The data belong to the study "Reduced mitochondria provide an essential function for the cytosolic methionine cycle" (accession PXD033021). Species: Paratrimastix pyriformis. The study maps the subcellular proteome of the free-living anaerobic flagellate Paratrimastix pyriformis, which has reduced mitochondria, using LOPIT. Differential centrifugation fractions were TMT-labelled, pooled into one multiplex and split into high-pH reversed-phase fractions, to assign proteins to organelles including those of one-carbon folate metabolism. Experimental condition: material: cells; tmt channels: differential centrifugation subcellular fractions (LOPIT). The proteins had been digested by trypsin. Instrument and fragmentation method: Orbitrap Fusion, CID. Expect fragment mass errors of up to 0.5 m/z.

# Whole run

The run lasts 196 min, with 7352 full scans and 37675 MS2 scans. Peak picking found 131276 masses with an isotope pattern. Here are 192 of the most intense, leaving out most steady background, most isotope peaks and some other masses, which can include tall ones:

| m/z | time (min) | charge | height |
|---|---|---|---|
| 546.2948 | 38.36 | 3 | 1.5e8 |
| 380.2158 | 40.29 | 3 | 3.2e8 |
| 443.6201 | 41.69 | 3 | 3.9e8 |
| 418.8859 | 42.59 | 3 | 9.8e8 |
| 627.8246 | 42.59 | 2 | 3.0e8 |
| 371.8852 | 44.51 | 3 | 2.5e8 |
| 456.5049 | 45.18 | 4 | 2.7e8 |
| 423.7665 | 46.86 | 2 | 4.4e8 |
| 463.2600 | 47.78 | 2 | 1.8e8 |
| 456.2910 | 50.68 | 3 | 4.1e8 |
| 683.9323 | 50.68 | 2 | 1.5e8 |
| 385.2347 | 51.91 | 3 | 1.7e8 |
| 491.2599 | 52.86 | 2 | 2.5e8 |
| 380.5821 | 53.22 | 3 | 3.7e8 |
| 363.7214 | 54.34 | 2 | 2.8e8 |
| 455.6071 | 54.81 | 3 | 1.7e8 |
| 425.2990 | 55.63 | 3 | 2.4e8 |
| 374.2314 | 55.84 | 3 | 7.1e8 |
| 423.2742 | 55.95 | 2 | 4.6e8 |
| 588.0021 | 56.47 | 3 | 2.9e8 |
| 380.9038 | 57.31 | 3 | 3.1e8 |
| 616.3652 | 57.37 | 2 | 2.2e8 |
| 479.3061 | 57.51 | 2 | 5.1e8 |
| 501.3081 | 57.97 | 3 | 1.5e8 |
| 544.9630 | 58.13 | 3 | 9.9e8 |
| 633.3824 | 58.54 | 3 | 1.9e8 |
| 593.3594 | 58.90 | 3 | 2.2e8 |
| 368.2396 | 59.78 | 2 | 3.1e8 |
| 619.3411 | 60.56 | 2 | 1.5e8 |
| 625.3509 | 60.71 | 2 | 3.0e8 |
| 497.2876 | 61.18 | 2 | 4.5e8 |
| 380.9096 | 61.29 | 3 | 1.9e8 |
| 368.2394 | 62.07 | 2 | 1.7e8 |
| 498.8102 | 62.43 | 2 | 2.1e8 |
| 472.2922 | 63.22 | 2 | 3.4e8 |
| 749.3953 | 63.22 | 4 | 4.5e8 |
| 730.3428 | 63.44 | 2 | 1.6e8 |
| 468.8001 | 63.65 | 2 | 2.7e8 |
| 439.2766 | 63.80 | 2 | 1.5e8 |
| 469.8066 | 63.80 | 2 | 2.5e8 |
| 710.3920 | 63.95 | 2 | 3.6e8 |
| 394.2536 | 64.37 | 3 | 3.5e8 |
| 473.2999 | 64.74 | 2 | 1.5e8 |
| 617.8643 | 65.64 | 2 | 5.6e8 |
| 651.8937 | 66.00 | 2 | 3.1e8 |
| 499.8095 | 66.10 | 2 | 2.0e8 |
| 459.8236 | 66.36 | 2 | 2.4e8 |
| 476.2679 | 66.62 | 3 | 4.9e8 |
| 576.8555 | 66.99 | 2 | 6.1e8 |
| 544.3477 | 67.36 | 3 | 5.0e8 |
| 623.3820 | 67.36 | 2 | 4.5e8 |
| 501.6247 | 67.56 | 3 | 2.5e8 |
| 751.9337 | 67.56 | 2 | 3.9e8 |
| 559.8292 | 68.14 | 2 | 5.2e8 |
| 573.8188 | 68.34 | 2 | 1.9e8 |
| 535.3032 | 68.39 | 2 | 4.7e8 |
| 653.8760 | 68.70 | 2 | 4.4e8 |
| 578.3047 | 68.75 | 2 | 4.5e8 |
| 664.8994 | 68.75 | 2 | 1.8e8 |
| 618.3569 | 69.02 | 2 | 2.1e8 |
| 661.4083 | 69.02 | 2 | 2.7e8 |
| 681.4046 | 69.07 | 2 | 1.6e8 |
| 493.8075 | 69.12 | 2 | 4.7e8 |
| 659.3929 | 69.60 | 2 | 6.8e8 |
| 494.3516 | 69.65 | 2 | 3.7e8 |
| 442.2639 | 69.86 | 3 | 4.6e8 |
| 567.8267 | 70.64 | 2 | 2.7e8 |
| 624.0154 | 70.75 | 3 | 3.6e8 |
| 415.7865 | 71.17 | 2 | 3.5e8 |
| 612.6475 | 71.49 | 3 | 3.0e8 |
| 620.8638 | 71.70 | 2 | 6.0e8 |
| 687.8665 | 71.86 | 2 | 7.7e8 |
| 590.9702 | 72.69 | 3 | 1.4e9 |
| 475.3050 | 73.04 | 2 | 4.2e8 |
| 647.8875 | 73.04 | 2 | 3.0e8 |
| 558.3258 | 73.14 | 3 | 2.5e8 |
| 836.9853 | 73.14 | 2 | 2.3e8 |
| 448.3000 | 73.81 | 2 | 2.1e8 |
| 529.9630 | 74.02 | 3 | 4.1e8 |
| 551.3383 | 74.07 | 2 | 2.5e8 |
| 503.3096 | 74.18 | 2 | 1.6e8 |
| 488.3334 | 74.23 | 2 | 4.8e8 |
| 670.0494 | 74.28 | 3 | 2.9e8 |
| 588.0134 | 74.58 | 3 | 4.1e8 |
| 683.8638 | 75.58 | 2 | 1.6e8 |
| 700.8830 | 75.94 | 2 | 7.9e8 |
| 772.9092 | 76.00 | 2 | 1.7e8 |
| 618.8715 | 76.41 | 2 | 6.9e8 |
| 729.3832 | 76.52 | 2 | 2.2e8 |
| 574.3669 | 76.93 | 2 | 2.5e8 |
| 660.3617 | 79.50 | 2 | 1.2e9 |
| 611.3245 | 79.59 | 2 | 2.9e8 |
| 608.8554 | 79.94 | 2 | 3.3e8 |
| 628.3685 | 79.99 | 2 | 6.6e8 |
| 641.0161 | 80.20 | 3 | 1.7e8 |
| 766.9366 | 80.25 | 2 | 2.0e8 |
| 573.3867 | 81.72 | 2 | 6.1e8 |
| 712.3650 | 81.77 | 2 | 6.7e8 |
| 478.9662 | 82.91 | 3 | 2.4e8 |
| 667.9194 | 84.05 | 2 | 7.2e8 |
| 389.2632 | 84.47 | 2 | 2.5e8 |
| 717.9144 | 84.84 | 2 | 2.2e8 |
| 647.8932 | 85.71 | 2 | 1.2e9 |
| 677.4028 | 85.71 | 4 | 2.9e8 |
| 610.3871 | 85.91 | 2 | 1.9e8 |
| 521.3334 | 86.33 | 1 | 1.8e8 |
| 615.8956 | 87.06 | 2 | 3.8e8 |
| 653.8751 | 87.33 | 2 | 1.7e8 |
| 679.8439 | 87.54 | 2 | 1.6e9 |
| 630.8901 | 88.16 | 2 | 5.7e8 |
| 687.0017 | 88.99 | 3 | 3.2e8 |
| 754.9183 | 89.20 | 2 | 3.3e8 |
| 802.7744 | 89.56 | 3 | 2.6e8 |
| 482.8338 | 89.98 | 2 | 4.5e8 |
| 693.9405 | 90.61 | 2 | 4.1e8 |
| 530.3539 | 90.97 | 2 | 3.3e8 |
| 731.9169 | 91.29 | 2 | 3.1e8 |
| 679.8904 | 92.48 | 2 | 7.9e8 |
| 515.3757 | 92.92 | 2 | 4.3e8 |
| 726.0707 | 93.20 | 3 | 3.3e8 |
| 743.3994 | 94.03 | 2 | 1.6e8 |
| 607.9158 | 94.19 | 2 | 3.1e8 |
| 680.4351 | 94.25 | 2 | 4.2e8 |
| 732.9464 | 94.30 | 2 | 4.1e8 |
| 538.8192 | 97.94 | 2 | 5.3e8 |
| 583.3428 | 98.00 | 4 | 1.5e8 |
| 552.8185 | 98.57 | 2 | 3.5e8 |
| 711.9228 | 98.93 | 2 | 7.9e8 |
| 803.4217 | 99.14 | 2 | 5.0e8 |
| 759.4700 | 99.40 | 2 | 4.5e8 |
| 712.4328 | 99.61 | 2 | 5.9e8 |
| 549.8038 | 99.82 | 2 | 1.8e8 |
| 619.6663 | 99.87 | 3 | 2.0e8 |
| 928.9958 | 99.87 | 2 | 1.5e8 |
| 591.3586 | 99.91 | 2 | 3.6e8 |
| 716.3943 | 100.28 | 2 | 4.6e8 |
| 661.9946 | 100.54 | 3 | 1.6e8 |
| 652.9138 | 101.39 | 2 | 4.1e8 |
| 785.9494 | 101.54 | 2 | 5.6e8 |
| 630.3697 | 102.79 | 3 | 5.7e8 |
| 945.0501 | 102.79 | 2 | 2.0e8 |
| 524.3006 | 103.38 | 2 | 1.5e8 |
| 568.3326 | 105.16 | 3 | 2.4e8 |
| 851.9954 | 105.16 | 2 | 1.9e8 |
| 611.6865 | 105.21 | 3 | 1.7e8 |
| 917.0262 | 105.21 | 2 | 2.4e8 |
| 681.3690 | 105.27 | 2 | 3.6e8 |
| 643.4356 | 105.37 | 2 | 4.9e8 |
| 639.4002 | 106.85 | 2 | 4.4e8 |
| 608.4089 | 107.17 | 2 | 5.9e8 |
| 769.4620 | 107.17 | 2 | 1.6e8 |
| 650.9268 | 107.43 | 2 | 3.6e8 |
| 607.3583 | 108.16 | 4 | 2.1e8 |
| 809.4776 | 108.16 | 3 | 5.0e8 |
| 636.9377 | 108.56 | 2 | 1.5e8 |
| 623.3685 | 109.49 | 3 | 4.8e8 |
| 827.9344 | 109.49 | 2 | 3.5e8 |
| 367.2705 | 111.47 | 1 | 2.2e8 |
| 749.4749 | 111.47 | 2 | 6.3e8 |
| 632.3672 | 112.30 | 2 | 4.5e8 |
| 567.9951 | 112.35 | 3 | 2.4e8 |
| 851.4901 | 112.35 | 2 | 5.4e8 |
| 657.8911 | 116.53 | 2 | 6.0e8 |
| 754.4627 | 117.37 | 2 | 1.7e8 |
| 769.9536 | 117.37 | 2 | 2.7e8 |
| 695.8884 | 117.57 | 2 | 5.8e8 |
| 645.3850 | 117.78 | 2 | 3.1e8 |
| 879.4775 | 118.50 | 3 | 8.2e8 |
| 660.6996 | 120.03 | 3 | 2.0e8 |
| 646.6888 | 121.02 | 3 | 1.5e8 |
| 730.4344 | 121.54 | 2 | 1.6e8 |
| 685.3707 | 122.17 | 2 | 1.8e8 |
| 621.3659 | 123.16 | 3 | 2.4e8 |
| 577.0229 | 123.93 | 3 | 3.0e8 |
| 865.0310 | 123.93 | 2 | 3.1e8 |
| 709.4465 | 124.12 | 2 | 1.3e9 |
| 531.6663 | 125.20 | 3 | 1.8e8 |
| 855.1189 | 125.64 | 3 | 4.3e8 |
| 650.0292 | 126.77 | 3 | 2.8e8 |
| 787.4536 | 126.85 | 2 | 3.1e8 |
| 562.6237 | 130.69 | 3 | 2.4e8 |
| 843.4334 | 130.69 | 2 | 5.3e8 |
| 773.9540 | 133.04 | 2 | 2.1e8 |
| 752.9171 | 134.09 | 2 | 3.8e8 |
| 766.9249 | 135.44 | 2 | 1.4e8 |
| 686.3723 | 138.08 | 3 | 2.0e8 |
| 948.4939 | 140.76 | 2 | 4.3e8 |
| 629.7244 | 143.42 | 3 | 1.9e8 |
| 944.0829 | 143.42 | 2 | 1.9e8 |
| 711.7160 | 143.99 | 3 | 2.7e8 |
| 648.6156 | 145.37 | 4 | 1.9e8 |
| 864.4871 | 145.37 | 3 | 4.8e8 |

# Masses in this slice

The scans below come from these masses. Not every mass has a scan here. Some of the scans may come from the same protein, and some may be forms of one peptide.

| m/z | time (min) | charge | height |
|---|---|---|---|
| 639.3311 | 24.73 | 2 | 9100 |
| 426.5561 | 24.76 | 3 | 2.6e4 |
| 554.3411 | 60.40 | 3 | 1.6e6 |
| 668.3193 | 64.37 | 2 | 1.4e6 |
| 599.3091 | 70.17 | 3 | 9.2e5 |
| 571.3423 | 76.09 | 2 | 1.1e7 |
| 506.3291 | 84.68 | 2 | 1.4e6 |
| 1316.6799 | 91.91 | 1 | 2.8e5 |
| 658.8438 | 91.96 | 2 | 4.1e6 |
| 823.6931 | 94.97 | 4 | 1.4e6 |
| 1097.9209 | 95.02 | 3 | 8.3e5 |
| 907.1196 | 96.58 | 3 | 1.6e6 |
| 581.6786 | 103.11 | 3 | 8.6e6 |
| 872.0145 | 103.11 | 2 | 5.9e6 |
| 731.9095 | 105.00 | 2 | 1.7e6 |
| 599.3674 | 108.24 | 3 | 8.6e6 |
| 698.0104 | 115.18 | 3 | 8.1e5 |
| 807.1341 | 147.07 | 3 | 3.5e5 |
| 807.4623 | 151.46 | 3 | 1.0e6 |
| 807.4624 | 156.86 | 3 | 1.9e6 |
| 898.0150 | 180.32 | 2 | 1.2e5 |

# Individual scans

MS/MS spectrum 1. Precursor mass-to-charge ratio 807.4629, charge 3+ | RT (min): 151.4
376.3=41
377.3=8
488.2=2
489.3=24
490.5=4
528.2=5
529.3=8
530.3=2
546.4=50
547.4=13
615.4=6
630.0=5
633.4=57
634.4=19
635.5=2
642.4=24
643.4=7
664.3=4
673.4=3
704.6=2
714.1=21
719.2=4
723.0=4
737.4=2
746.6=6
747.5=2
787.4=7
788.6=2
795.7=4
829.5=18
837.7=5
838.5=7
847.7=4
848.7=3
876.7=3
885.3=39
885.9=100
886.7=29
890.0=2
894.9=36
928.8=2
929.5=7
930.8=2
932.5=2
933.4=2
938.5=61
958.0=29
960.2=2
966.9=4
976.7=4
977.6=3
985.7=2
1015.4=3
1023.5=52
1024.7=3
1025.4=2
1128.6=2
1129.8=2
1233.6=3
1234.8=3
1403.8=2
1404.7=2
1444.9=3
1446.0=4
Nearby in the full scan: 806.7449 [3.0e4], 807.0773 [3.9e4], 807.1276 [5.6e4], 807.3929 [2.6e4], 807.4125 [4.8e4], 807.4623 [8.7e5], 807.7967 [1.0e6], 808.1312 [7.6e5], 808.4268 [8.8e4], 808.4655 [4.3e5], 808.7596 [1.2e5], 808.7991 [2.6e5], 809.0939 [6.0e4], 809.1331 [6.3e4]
Assignments: y1 (376.3), y2 (489.3), y3 (546.4), y4 (633.4), y5 (746.6), y6 (847.7), y7 (976.7), y14++ (890.0), b4 (642.4), b9++ (630.0), b10++ (673.4), b11 (1444.9), b11++ (723.0), b12++ (787.4), b14++ (894.9), b15++ (938.5), b17++ (1023.5), y4-H2O (615.4), b11-H2O++ (714.1), b14-H2O++ (885.9), b16-H2O++ or b16-NH3++ (958.0), y1 isotope (377.3), y2 isotope (490.5), y3 isotope (547.4), y4 isotope (634.4), b4 isotope (643.4), y5 isotope (747.5), y6 isotope (848.7), y7 isotope (977.6)
Suggested sequence: [+229.1629]-SIVLPFNQ[+0.9840]ESVETISGLK[+229.1629] (prob. 50%); else [+229.1629]-SIVLPFN[+0.9840]QESVETISGLK[+229.1629] (prob. 45%)
These differ only in where the modification sits.

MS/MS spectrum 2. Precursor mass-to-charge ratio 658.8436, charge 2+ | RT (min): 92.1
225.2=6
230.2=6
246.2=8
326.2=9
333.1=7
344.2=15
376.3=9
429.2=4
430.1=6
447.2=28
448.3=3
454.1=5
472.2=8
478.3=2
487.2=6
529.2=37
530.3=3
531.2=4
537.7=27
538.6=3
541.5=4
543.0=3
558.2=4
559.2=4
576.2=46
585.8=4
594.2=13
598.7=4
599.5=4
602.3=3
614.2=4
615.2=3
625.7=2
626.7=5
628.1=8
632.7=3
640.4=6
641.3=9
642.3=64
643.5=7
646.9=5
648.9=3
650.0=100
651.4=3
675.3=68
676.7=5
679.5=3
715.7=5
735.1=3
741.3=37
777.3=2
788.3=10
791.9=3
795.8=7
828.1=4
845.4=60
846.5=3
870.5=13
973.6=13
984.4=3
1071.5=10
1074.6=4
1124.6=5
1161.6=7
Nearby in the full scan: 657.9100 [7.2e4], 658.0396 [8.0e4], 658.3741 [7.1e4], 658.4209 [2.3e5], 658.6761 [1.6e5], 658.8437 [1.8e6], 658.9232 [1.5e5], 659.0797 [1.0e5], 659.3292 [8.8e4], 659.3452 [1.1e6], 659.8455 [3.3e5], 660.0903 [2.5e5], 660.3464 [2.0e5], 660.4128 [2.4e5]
Assignments: y2 (246.2), y3 (333.1), y4 (447.2), y5 (576.2), y6 (675.3), y7 (788.3), y8 (845.4), y9 (973.6), y9++ (487.2), y10 (1074.6), y10++ (537.7), y11++ (594.2), b3 (344.2), b4 (472.2), b5 (529.2), b6 (642.3), b7 (741.3), b8 (870.5), b9 (984.4), b10 (1071.5), y4-H2O (429.2), y4-NH3 (430.1), y5-H2O (558.2), y5-NH3 (559.2), b2-H2O (225.2), b3-H2O (326.2), b4-H2O (454.1), b11-H2O (1124.6), precursor-H2O++ (650.0), y4 isotope (448.3), b5 isotope (530.3), y8 isotope (846.5)
Suggested sequence: [+42.0106]-SITQGIVENSAR (prob. 99%)

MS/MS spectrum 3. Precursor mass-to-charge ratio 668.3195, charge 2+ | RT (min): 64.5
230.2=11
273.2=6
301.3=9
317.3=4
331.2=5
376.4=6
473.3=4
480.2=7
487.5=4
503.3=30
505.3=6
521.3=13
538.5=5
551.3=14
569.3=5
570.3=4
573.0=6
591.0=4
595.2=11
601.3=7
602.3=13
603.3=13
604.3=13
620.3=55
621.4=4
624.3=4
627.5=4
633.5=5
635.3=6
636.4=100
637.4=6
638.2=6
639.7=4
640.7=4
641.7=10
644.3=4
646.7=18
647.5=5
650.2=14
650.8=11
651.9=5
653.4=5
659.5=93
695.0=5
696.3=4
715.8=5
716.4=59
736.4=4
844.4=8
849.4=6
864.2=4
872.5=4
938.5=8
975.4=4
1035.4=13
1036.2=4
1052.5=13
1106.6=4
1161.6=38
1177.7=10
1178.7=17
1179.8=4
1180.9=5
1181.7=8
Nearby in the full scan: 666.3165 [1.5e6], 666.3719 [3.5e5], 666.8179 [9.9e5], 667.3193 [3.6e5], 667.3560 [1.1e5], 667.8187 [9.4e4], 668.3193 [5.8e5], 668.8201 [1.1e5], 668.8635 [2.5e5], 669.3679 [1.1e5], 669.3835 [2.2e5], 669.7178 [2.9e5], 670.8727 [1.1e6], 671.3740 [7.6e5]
Assignments: y5 (620.3), y7 (849.4), y8 (1035.4), b1 (301.3), b3 (601.3), b4 (716.4), b5 (844.4), b6 (975.4), b8 (1161.6), y5-H2O (602.3), y5-NH3 (603.3), a1 (273.2), precursor-H2O++ (659.5), y5 isotope (621.4)
Suggested sequence: [+229.1629]-AWNDQMADR (prob. 99%)

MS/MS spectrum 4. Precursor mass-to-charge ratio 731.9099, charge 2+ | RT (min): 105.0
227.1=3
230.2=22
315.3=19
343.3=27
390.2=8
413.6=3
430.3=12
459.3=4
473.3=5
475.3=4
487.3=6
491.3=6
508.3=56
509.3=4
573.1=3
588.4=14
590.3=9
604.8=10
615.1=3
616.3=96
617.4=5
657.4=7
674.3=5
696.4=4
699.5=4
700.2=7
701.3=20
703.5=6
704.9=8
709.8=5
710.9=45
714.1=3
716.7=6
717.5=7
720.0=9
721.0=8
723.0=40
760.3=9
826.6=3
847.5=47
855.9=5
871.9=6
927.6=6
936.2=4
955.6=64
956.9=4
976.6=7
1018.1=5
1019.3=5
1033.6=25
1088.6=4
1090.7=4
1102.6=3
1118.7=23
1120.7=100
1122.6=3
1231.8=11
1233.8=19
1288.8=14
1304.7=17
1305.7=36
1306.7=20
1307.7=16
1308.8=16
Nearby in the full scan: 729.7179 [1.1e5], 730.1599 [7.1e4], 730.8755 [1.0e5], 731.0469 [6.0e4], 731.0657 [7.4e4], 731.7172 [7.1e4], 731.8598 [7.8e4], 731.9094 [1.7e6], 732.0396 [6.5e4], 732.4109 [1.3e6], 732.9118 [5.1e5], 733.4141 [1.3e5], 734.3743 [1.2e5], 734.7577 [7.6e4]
Assignments: y4 (508.3), y7 (847.5), y8 (976.6), y9 (1033.6), y10 (1120.7), b1 (343.3), b2 (430.3), b3 (487.3), b4 (616.3), b6 (826.6), b7 (955.6), b8 (1118.7), b9 (1231.8), b10 (1288.8), y4-NH3 (491.3), y6-NH3 (717.5), y10-H2O (1102.6), a1 (315.3), a4 (588.4), a7 (927.6), a8 (1090.7), precursor-H2O++ (723.0), y4 isotope (509.3), b4 isotope (617.4)
Suggested sequence: [+229.1629]-ISGELPEYLGR (prob. 99%)

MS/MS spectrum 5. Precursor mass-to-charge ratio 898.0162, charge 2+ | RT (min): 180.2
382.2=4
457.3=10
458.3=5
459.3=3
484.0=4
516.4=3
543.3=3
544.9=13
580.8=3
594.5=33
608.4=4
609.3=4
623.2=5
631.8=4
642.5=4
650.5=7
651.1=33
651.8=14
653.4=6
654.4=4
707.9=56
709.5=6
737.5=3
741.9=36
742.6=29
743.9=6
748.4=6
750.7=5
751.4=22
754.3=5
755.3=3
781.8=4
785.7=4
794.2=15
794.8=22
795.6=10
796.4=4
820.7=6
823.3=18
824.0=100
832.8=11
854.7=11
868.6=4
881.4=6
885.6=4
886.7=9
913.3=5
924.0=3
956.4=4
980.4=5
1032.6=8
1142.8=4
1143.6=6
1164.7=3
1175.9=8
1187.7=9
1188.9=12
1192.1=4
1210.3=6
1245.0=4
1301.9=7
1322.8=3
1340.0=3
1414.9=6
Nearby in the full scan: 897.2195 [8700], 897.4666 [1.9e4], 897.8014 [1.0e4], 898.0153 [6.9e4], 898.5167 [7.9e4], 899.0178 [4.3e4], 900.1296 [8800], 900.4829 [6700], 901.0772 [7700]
Assignments: y3 (382.2), y5 (608.4), y10 (1142.8), b3 (457.3), b5 (653.4), b7 (868.6), b10 (1187.7)
Suggested sequence: [+229.1629]-AGVPVTNYGVLLSYL (prob. 75%); else anything else (prob. 25%)

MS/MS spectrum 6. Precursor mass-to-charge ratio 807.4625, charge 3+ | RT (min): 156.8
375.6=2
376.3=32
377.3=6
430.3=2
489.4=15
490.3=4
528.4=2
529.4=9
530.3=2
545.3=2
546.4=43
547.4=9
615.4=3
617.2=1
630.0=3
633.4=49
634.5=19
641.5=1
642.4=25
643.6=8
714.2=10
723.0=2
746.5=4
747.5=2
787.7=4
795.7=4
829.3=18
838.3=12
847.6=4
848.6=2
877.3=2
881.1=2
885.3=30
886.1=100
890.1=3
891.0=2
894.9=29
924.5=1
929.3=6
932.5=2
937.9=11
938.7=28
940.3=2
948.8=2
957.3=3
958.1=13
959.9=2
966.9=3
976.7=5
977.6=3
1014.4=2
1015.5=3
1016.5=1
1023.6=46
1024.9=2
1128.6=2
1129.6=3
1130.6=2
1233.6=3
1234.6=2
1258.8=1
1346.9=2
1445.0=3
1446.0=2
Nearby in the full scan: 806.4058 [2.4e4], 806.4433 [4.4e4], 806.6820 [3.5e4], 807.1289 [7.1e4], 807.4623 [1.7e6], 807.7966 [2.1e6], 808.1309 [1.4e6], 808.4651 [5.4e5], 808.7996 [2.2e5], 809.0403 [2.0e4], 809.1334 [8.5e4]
Assignments: y1 (376.3), y2 (489.4), y3 (546.4), y4 (633.4), y5 (746.5), y6 (847.6), y7 (976.7), y14++ (890.1), b2 (430.3), b3 (529.4), b4 (642.4), b8 (1129.6), b9 (1258.8), b9++ (630.0), b11++ (723.0), b12++ (787.7), b13++ (838.3), b14++ (894.9), y4-H2O (615.4), y14-H2O++ (881.1), b11-H2O++ (714.2), y1 isotope (377.3), y2 isotope (490.3), b3 isotope (530.3), y3 isotope (547.4), y4 isotope (634.5), b4 isotope (643.6), y5 isotope (747.5), y6 isotope (848.6), y7 isotope (977.6), b8 isotope (1130.6)
Suggested sequence: [+229.1629]-SIVLPFN[+0.9840]QESVETISGLK[+229.1629] (prob. 55%); else [+229.1629]-SIVLPFNQ[+0.9840]ESVETISGLK[+229.1629] (prob. 40%)
These differ only in where the modification sits.

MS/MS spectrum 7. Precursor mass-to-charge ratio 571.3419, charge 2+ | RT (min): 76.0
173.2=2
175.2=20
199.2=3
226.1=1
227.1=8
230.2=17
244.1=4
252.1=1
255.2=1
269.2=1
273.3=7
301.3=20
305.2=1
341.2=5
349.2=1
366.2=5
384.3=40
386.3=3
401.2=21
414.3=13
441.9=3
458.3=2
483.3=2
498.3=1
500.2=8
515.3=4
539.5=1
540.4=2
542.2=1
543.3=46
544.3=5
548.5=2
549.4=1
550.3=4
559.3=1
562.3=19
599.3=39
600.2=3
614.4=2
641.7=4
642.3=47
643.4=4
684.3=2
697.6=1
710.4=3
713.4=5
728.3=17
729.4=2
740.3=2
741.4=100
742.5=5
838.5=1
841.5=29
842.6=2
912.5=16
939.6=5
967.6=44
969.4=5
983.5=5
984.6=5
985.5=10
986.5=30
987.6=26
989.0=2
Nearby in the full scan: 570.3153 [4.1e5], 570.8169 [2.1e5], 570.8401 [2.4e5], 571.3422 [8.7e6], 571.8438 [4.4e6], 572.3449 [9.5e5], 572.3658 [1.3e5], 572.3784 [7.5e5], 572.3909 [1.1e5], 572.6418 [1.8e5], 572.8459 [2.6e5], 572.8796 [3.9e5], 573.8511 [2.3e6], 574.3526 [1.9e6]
Assignments: y1 (175.2), y3 (401.2), y4 (500.2), y5 (599.3), y6 (728.3), y7 (841.5), b1 (301.3), b2 (414.3), b3 (543.3), b4 (642.3), b5 (741.4), b7 (967.6), y6-H2O (710.4), a1 (273.3), a2 (386.3), a3 (515.3), a4 (614.4), a7 (939.6), precursor-H2O++ (562.3), b3 isotope (544.3), y5 isotope (600.2), b4 isotope (643.4), y6 isotope (729.4), b5 isotope (742.5), y7 isotope (842.6)
Suggested sequence: [+229.1629]-ALEVVPER (prob. 99%)

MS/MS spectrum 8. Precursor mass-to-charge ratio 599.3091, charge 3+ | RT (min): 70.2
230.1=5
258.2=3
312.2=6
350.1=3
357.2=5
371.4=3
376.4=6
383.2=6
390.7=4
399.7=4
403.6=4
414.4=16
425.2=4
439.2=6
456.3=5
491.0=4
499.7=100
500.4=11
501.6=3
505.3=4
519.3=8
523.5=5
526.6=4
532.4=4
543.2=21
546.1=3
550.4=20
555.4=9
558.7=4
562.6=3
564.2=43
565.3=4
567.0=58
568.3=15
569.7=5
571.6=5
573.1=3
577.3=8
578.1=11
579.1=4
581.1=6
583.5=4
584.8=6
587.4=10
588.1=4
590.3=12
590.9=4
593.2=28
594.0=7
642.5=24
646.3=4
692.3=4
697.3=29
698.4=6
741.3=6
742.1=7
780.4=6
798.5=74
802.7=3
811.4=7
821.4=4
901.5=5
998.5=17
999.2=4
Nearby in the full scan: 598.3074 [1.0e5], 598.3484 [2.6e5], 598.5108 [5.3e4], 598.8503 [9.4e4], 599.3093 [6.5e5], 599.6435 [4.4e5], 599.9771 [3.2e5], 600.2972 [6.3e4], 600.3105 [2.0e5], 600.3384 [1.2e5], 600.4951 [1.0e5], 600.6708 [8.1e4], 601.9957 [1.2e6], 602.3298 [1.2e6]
Assignments: y2 (312.2), y3 (383.2), y4 (543.2), y7 (901.5), y8 (998.5), y8++ (499.7), b2 (414.4), b4 (568.3), b5 (697.3), b6 (798.5), b9++ (578.1), y9++ or b4-H2O (550.4)
Suggested sequence: [+229.1629]-ALPGETPC[+57.0215]VVC[+57.0215]AHR (prob. 99%)

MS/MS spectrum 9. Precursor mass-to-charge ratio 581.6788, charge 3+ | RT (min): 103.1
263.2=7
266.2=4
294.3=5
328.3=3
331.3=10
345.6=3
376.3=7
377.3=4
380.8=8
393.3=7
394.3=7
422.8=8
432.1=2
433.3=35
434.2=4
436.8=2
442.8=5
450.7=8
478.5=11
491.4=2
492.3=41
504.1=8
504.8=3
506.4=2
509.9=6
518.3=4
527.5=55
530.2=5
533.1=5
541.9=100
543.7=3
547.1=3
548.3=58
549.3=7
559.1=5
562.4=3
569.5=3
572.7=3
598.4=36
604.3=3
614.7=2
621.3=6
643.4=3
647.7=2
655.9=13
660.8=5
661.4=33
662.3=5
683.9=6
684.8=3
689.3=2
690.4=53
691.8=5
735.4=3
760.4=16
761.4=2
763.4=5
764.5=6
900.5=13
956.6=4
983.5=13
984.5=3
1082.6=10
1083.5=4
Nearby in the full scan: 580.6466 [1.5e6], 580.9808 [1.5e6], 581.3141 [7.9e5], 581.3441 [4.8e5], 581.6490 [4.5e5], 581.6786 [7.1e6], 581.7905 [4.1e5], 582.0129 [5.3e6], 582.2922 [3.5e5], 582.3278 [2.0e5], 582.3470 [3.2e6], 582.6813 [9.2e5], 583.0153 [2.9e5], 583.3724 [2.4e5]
Assignments: y1 (376.3), y2 (433.3), y3 (548.3), y4 (661.4), y4++ (331.3), y5 (760.4), y5++ (380.8), y7 (956.6), y8++ (527.5), y11++ (683.9), b3 (562.4), b4 (690.4), b6++ (442.8), b7 (983.5), b7++ (492.3), b8 (1082.6), b8++ (541.9), b9++ (598.4), b10++ (655.9), y4-H2O (643.4), y2 isotope (434.2), y3 isotope (549.3), y5 isotope (761.4), b7 isotope (984.5), b8 isotope (1083.5)
Suggested sequence: [+229.1629]-FANQPPVVIDGK[+229.1629] (prob. 99%)

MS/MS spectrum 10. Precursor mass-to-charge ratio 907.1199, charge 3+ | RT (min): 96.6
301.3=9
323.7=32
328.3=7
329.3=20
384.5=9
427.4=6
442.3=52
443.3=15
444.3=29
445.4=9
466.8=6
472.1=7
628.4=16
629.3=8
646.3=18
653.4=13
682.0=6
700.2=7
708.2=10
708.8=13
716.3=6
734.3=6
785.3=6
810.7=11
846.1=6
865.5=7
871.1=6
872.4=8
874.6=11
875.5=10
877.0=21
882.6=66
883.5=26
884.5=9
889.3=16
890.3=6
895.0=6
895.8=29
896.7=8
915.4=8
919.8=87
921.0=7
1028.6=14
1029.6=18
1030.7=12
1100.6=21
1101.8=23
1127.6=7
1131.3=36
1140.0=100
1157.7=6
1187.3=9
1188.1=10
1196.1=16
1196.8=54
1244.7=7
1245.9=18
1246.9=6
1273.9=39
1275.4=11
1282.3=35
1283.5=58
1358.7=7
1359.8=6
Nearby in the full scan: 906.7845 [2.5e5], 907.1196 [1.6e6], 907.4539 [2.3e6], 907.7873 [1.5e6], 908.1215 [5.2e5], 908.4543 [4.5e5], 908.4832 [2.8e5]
Assignments: y3 (444.3), y5 (646.3), y5++ (323.7), y8++ (466.8), y15++ (810.7), y16++ (846.1), y17++ (919.8), y22++ (1196.1), b1 (329.3), b2 (442.3), b4 (653.4), b6 (882.6), b7 (1029.6), b8 (1100.6), b9 (1157.7), b10 (1244.7), b11 (1358.7), b12++ (708.8), y5-H2O (628.4), y8-NH3 (915.4), y10-NH3 (1127.6), y22-H2O++ (1187.3), b6-NH3 (865.5), b18-H2O++ or y9-NH3 (1028.6), b2 isotope (443.3), y3 isotope (445.4), b6 isotope (883.5), b7 isotope (1030.7), b11 isotope (1359.8)
Suggested sequence: [+229.1629]-VLPNNDFAGSNGC[+57.0215]VIGNDSDLRR (prob. 99%)

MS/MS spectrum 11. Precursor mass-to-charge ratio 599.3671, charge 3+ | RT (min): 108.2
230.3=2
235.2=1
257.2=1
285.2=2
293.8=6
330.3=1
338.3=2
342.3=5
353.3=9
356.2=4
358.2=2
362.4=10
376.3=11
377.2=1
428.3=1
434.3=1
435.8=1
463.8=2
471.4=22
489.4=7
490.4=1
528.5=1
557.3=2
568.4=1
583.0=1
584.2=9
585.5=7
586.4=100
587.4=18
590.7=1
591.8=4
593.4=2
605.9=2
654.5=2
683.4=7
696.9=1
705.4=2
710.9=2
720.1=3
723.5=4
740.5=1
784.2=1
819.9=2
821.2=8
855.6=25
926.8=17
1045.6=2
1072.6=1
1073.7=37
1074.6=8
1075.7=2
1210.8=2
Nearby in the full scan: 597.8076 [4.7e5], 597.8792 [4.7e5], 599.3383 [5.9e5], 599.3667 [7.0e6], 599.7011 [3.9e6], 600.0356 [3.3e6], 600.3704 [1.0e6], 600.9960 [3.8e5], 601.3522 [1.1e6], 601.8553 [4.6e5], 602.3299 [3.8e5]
Assignments: y1 (376.3), y2 (489.4), y3 (586.4), y3++ (293.8), y4++ (362.4), y11++ (720.1), b3 (584.2), b4 (683.4), b4++ (342.3), b6 (855.6), b7 (926.8), b8 (1073.7), b9++ (605.9), y7+++ or y4-H2O++ (353.3), b2 or y6++ (471.4), precursor-H2O+++ (593.4), y1 isotope (377.2), y2 isotope (490.4), y3 isotope (587.4), b8 isotope (1074.6)
Suggested sequence: [+229.1629]-QLLVGDAFHPLK[+229.1629] (prob. 99%)

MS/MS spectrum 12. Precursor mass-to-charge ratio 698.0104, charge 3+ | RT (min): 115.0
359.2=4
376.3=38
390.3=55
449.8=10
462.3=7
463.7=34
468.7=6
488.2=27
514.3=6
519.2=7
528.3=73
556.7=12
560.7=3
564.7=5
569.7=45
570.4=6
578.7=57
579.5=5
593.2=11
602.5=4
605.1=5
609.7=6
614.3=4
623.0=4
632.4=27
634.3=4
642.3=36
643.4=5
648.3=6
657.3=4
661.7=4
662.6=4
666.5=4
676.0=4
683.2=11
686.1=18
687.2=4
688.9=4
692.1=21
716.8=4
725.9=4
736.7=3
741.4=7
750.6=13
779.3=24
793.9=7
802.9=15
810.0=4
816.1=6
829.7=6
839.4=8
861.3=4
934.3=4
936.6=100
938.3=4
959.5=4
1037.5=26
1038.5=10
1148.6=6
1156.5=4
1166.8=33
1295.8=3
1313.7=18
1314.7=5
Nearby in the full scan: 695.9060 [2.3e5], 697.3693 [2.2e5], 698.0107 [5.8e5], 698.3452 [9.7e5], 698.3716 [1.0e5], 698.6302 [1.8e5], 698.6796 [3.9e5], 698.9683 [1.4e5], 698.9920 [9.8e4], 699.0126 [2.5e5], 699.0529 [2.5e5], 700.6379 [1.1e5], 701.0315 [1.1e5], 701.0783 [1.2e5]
Assignments: y3 (462.3), y4 (593.2), y6 (839.4), y7 (936.6), y7++ (468.7), y8 (1037.5), y10 (1313.7), y10++ (657.3), y11++ (725.9), y13++ (802.9), b1 (359.2), b2 (488.2), b4 (642.3), b5 (779.3), b5++ (390.3), b6++ (463.7), b7++ (528.3), b8 (1156.5), b8++ (578.7), b11++ (750.6), b12++ (816.1), b14++ (959.5), y9-H2O (1148.6), y13-H2O++ (793.9), b8-H2O++ (569.7), a4 (614.3), b4 isotope (643.4), y8 isotope (1038.5), y10 isotope (1314.7)
Suggested sequence: [+229.1629]-EEPGHFETPFVMWTR (prob. 99%)

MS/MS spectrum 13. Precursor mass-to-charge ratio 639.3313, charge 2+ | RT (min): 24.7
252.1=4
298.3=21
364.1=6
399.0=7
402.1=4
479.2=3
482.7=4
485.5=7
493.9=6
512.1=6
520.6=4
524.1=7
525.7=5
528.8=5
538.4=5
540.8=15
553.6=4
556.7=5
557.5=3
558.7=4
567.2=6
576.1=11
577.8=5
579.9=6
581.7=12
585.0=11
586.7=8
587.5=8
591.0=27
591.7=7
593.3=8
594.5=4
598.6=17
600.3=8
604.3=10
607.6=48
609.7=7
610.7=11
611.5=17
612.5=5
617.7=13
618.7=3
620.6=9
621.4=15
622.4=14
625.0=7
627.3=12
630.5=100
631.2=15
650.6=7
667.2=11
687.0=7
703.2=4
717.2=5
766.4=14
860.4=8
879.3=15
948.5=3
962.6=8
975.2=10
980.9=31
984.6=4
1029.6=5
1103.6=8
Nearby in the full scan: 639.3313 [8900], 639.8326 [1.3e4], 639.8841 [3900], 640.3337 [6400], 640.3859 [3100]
Assignments: y3 (402.1), y5 (667.2), y6 (766.4), y7 (879.3), y8 (980.9), b2 (298.3), b3 (399.0), b8 (975.2), b9 (1103.6), b5-H2O (593.3), precursor-H2O++ (630.5)
Suggested sequence: C[+57.0215]HTLVHQVQR (prob. 99%)

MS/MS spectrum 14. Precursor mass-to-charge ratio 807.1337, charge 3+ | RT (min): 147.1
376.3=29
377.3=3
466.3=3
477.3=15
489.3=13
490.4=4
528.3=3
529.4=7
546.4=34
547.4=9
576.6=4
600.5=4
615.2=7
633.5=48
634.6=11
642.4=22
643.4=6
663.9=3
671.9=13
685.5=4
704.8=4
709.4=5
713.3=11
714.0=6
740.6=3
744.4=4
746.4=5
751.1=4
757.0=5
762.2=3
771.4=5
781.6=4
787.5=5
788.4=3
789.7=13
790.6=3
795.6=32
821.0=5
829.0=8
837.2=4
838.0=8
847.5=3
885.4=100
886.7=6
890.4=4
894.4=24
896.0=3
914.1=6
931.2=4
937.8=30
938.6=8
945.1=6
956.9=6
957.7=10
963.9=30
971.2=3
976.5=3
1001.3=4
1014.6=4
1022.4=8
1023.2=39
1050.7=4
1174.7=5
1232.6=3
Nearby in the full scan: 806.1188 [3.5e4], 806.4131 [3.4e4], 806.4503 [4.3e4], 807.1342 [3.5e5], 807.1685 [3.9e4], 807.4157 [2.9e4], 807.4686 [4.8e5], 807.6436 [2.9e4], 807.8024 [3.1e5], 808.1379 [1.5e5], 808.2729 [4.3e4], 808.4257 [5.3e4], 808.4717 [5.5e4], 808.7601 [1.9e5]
Assignments: y1 (376.3), y2 (489.3), y3 (546.4), y4 (633.5), y5 (746.4), y6 (847.5), y7 (976.5), b4 (642.4), b14++ (894.4), b15++ (937.8), y3-H2O (528.3), b11-H2O++ (713.3), y1 isotope (377.3), y2 isotope (490.4), y3 isotope (547.4), y4 isotope (634.6), b4 isotope (643.4)
Suggested sequence: [+229.1629]-SIVLPFNQESVETISGLK[+229.1629] (prob. 99%)

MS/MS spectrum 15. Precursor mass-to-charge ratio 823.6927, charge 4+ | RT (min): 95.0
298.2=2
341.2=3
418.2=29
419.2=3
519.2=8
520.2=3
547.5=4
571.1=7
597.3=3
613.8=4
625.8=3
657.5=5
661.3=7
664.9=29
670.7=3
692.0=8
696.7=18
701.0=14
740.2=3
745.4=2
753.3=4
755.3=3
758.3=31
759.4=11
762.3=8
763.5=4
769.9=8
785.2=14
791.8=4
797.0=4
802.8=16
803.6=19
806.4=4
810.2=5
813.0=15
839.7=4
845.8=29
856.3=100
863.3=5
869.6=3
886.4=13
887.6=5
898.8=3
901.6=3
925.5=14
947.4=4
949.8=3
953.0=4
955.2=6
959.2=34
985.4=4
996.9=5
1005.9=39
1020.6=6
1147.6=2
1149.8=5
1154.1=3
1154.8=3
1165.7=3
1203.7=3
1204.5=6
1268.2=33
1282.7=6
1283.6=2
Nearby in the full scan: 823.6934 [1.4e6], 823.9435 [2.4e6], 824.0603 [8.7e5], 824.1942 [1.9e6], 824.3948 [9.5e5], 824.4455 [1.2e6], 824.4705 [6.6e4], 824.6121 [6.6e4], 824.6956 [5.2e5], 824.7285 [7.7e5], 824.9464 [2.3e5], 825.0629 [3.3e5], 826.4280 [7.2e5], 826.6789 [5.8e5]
Assignments: y4 (418.2), y5 (519.2), y7 (661.3), y8 (758.3), y10 (886.4), y11 (985.4), y14 (1282.7), b9++ (657.5), b10++ (701.0), b12++ (785.2), b14++ (856.3), b16++ (955.2), b17++ (1005.9), b20++ (1154.1), b21++ (1203.7), b23++ (1268.2), b10-H2O++ (692.0), y4 isotope (419.2), y5 isotope (520.2), y8 isotope (759.4), y10 isotope (887.6), y14 isotope (1283.6)
Suggested sequence: [+229.1629]-K[+229.1629]PAAATEVSSPAAAPTTPAEVGAPAATPSSQ (prob. 90%)

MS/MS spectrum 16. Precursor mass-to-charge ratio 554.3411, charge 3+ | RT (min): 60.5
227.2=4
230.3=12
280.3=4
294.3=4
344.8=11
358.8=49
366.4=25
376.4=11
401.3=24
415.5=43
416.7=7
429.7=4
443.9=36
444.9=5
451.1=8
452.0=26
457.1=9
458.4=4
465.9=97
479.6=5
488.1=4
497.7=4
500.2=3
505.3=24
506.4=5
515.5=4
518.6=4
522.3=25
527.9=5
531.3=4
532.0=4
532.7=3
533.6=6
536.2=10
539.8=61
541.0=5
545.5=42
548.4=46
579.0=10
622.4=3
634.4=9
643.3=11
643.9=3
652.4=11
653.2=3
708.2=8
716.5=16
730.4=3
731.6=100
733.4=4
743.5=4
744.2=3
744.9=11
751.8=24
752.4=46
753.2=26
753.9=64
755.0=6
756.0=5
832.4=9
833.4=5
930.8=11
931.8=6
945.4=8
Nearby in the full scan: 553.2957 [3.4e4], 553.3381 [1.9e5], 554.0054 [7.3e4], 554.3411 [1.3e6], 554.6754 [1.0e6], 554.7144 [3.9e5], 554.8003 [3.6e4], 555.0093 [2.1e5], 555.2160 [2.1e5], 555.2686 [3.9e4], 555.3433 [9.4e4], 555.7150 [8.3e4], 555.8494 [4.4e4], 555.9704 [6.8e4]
Assignments: y1 (376.4), y2 (505.3), y3 (634.4), y4 (731.6), y4++ (366.4), y5 (832.4), b2 (716.5), b2++ (358.8), b3++ (415.5), b4 (930.8), b4++ (465.9), b6++ (579.0), b7++ (643.3), b4-H2O++ (457.1), precursor-H2O+++ (548.4), y2 isotope (506.4), y5 isotope (833.4), b4 isotope (931.8)
Suggested sequence: [+229.1629]-K[+229.1629]ELTPEEK[+229.1629] (prob. 99%)

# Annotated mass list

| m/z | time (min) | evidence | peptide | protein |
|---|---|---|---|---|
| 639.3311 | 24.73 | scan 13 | C[+57.0215]HTLVHQVQR | S-adenosyl-L-methionine-dependent methyltransferases superfamily protein (A0ABQ8UN05) |
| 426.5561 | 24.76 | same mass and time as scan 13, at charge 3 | C[+57.0215]HTLVHQVQR | S-adenosyl-L-methionine-dependent methyltransferases superfamily protein (A0ABQ8UN05) |
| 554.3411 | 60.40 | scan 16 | [+229.1629]-K[+229.1629]ELTPEEK[+229.1629] | Uncharacterized protein (A0ABQ8UFF5) |
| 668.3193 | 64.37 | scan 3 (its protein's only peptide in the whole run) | [+229.1629]-AWNDQMADR | Uncharacterized protein (A0ABQ8UNQ4) (rests on one peptide) |
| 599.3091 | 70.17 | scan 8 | [+229.1629]-ALPGETPC[+57.0215]VVC[+57.0215]AHR | S-adenosyl-L-methionine-dependent methyltransferases superfamily protein (A0ABQ8UN05) |
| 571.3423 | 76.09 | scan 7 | [+229.1629]-ALEVVPER | S-adenosyl-L-methionine-dependent methyltransferases superfamily protein (A0ABQ8UN05) |
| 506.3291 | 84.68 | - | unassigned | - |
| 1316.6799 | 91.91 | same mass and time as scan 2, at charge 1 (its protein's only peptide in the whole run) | [+42.0106]-SITQGIVENSAR | NTF2-related export protein (A0ABQ8UUI2) (rests on one peptide) |
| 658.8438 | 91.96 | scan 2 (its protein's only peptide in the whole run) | [+42.0106]-SITQGIVENSAR | NTF2-related export protein (A0ABQ8UUI2) (rests on one peptide) |
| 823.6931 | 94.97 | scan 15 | [+229.1629]-K[+229.1629]PAAATEVSSPAAAPTTPAEVGAPAATPSSQ | S-adenosyl-L-methionine-dependent methyltransferases superfamily protein (A0ABQ8UN05) |
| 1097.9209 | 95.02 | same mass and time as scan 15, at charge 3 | [+229.1629]-K[+229.1629]PAAATEVSSPAAAPTTPAEVGAPAATPSSQ | S-adenosyl-L-methionine-dependent methyltransferases superfamily protein (A0ABQ8UN05) |
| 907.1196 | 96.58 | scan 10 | [+229.1629]-VLPNNDFAGSNGC[+57.0215]VIGNDSDLRR | S-adenosyl-L-methionine-dependent methyltransferases superfamily protein (A0ABQ8UN05) |
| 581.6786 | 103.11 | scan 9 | [+229.1629]-FANQPPVVIDGK[+229.1629] | S-adenosyl-L-methionine-dependent methyltransferases superfamily protein (A0ABQ8UN05) |
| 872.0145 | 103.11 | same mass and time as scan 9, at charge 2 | [+229.1629]-FANQPPVVIDGK[+229.1629] | S-adenosyl-L-methionine-dependent methyltransferases superfamily protein (A0ABQ8UN05) |
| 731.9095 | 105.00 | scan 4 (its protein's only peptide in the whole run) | [+229.1629]-ISGELPEYLGR | Leucine rich repeat protein (A0ABQ8UG23) (rests on one peptide) |
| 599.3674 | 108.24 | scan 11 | [+229.1629]-QLLVGDAFHPLK[+229.1629] | S-adenosyl-L-methionine-dependent methyltransferases superfamily protein (A0ABQ8UN05) |
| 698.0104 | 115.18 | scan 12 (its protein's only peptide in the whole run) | [+229.1629]-EEPGHFETPFVMWTR | Uncharacterized protein (A0ABQ8U614) (rests on one peptide) |
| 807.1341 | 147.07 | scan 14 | [+229.1629]-SIVLPFNQESVETISGLK[+229.1629] | Uncharacterized protein (A0ABQ8UFF5) |
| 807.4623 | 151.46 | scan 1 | [+229.1629]-SIVLPFNQ[+0.9840]ESVETISGLK[+229.1629] (site uncertain) | Uncharacterized protein (A0ABQ8UFF5) |
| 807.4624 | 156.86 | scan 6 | [+229.1629]-SIVLPFN[+0.9840]QESVETISGLK[+229.1629] (site uncertain) | Uncharacterized protein (A0ABQ8UFF5) |
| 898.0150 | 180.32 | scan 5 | [+229.1629]-AGVPVTNYGVLLSYL (uncertain) | Hydrogenase maturase HydF (M4QSK6), if the peptide is right |

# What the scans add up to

- Scans 1, 6, 14 and 16: 2 peptides of Uncharacterized protein (PAPYR_6373, A0ABQ8UFF5). These scans cover residues 197-214 and 255-262 of its 273 residues.
- Scans 7, 8, 9, 10, 11, 13 and 15: 7 peptides of S-adenosyl-L-methionine-dependent methyltransferases superfamily protein (PAPYR_4433, A0ABQ8UN05). These scans cover residues 107-118, 206-238, 511-518, 719-730, 813-826 and 859-889 of its 889 residues.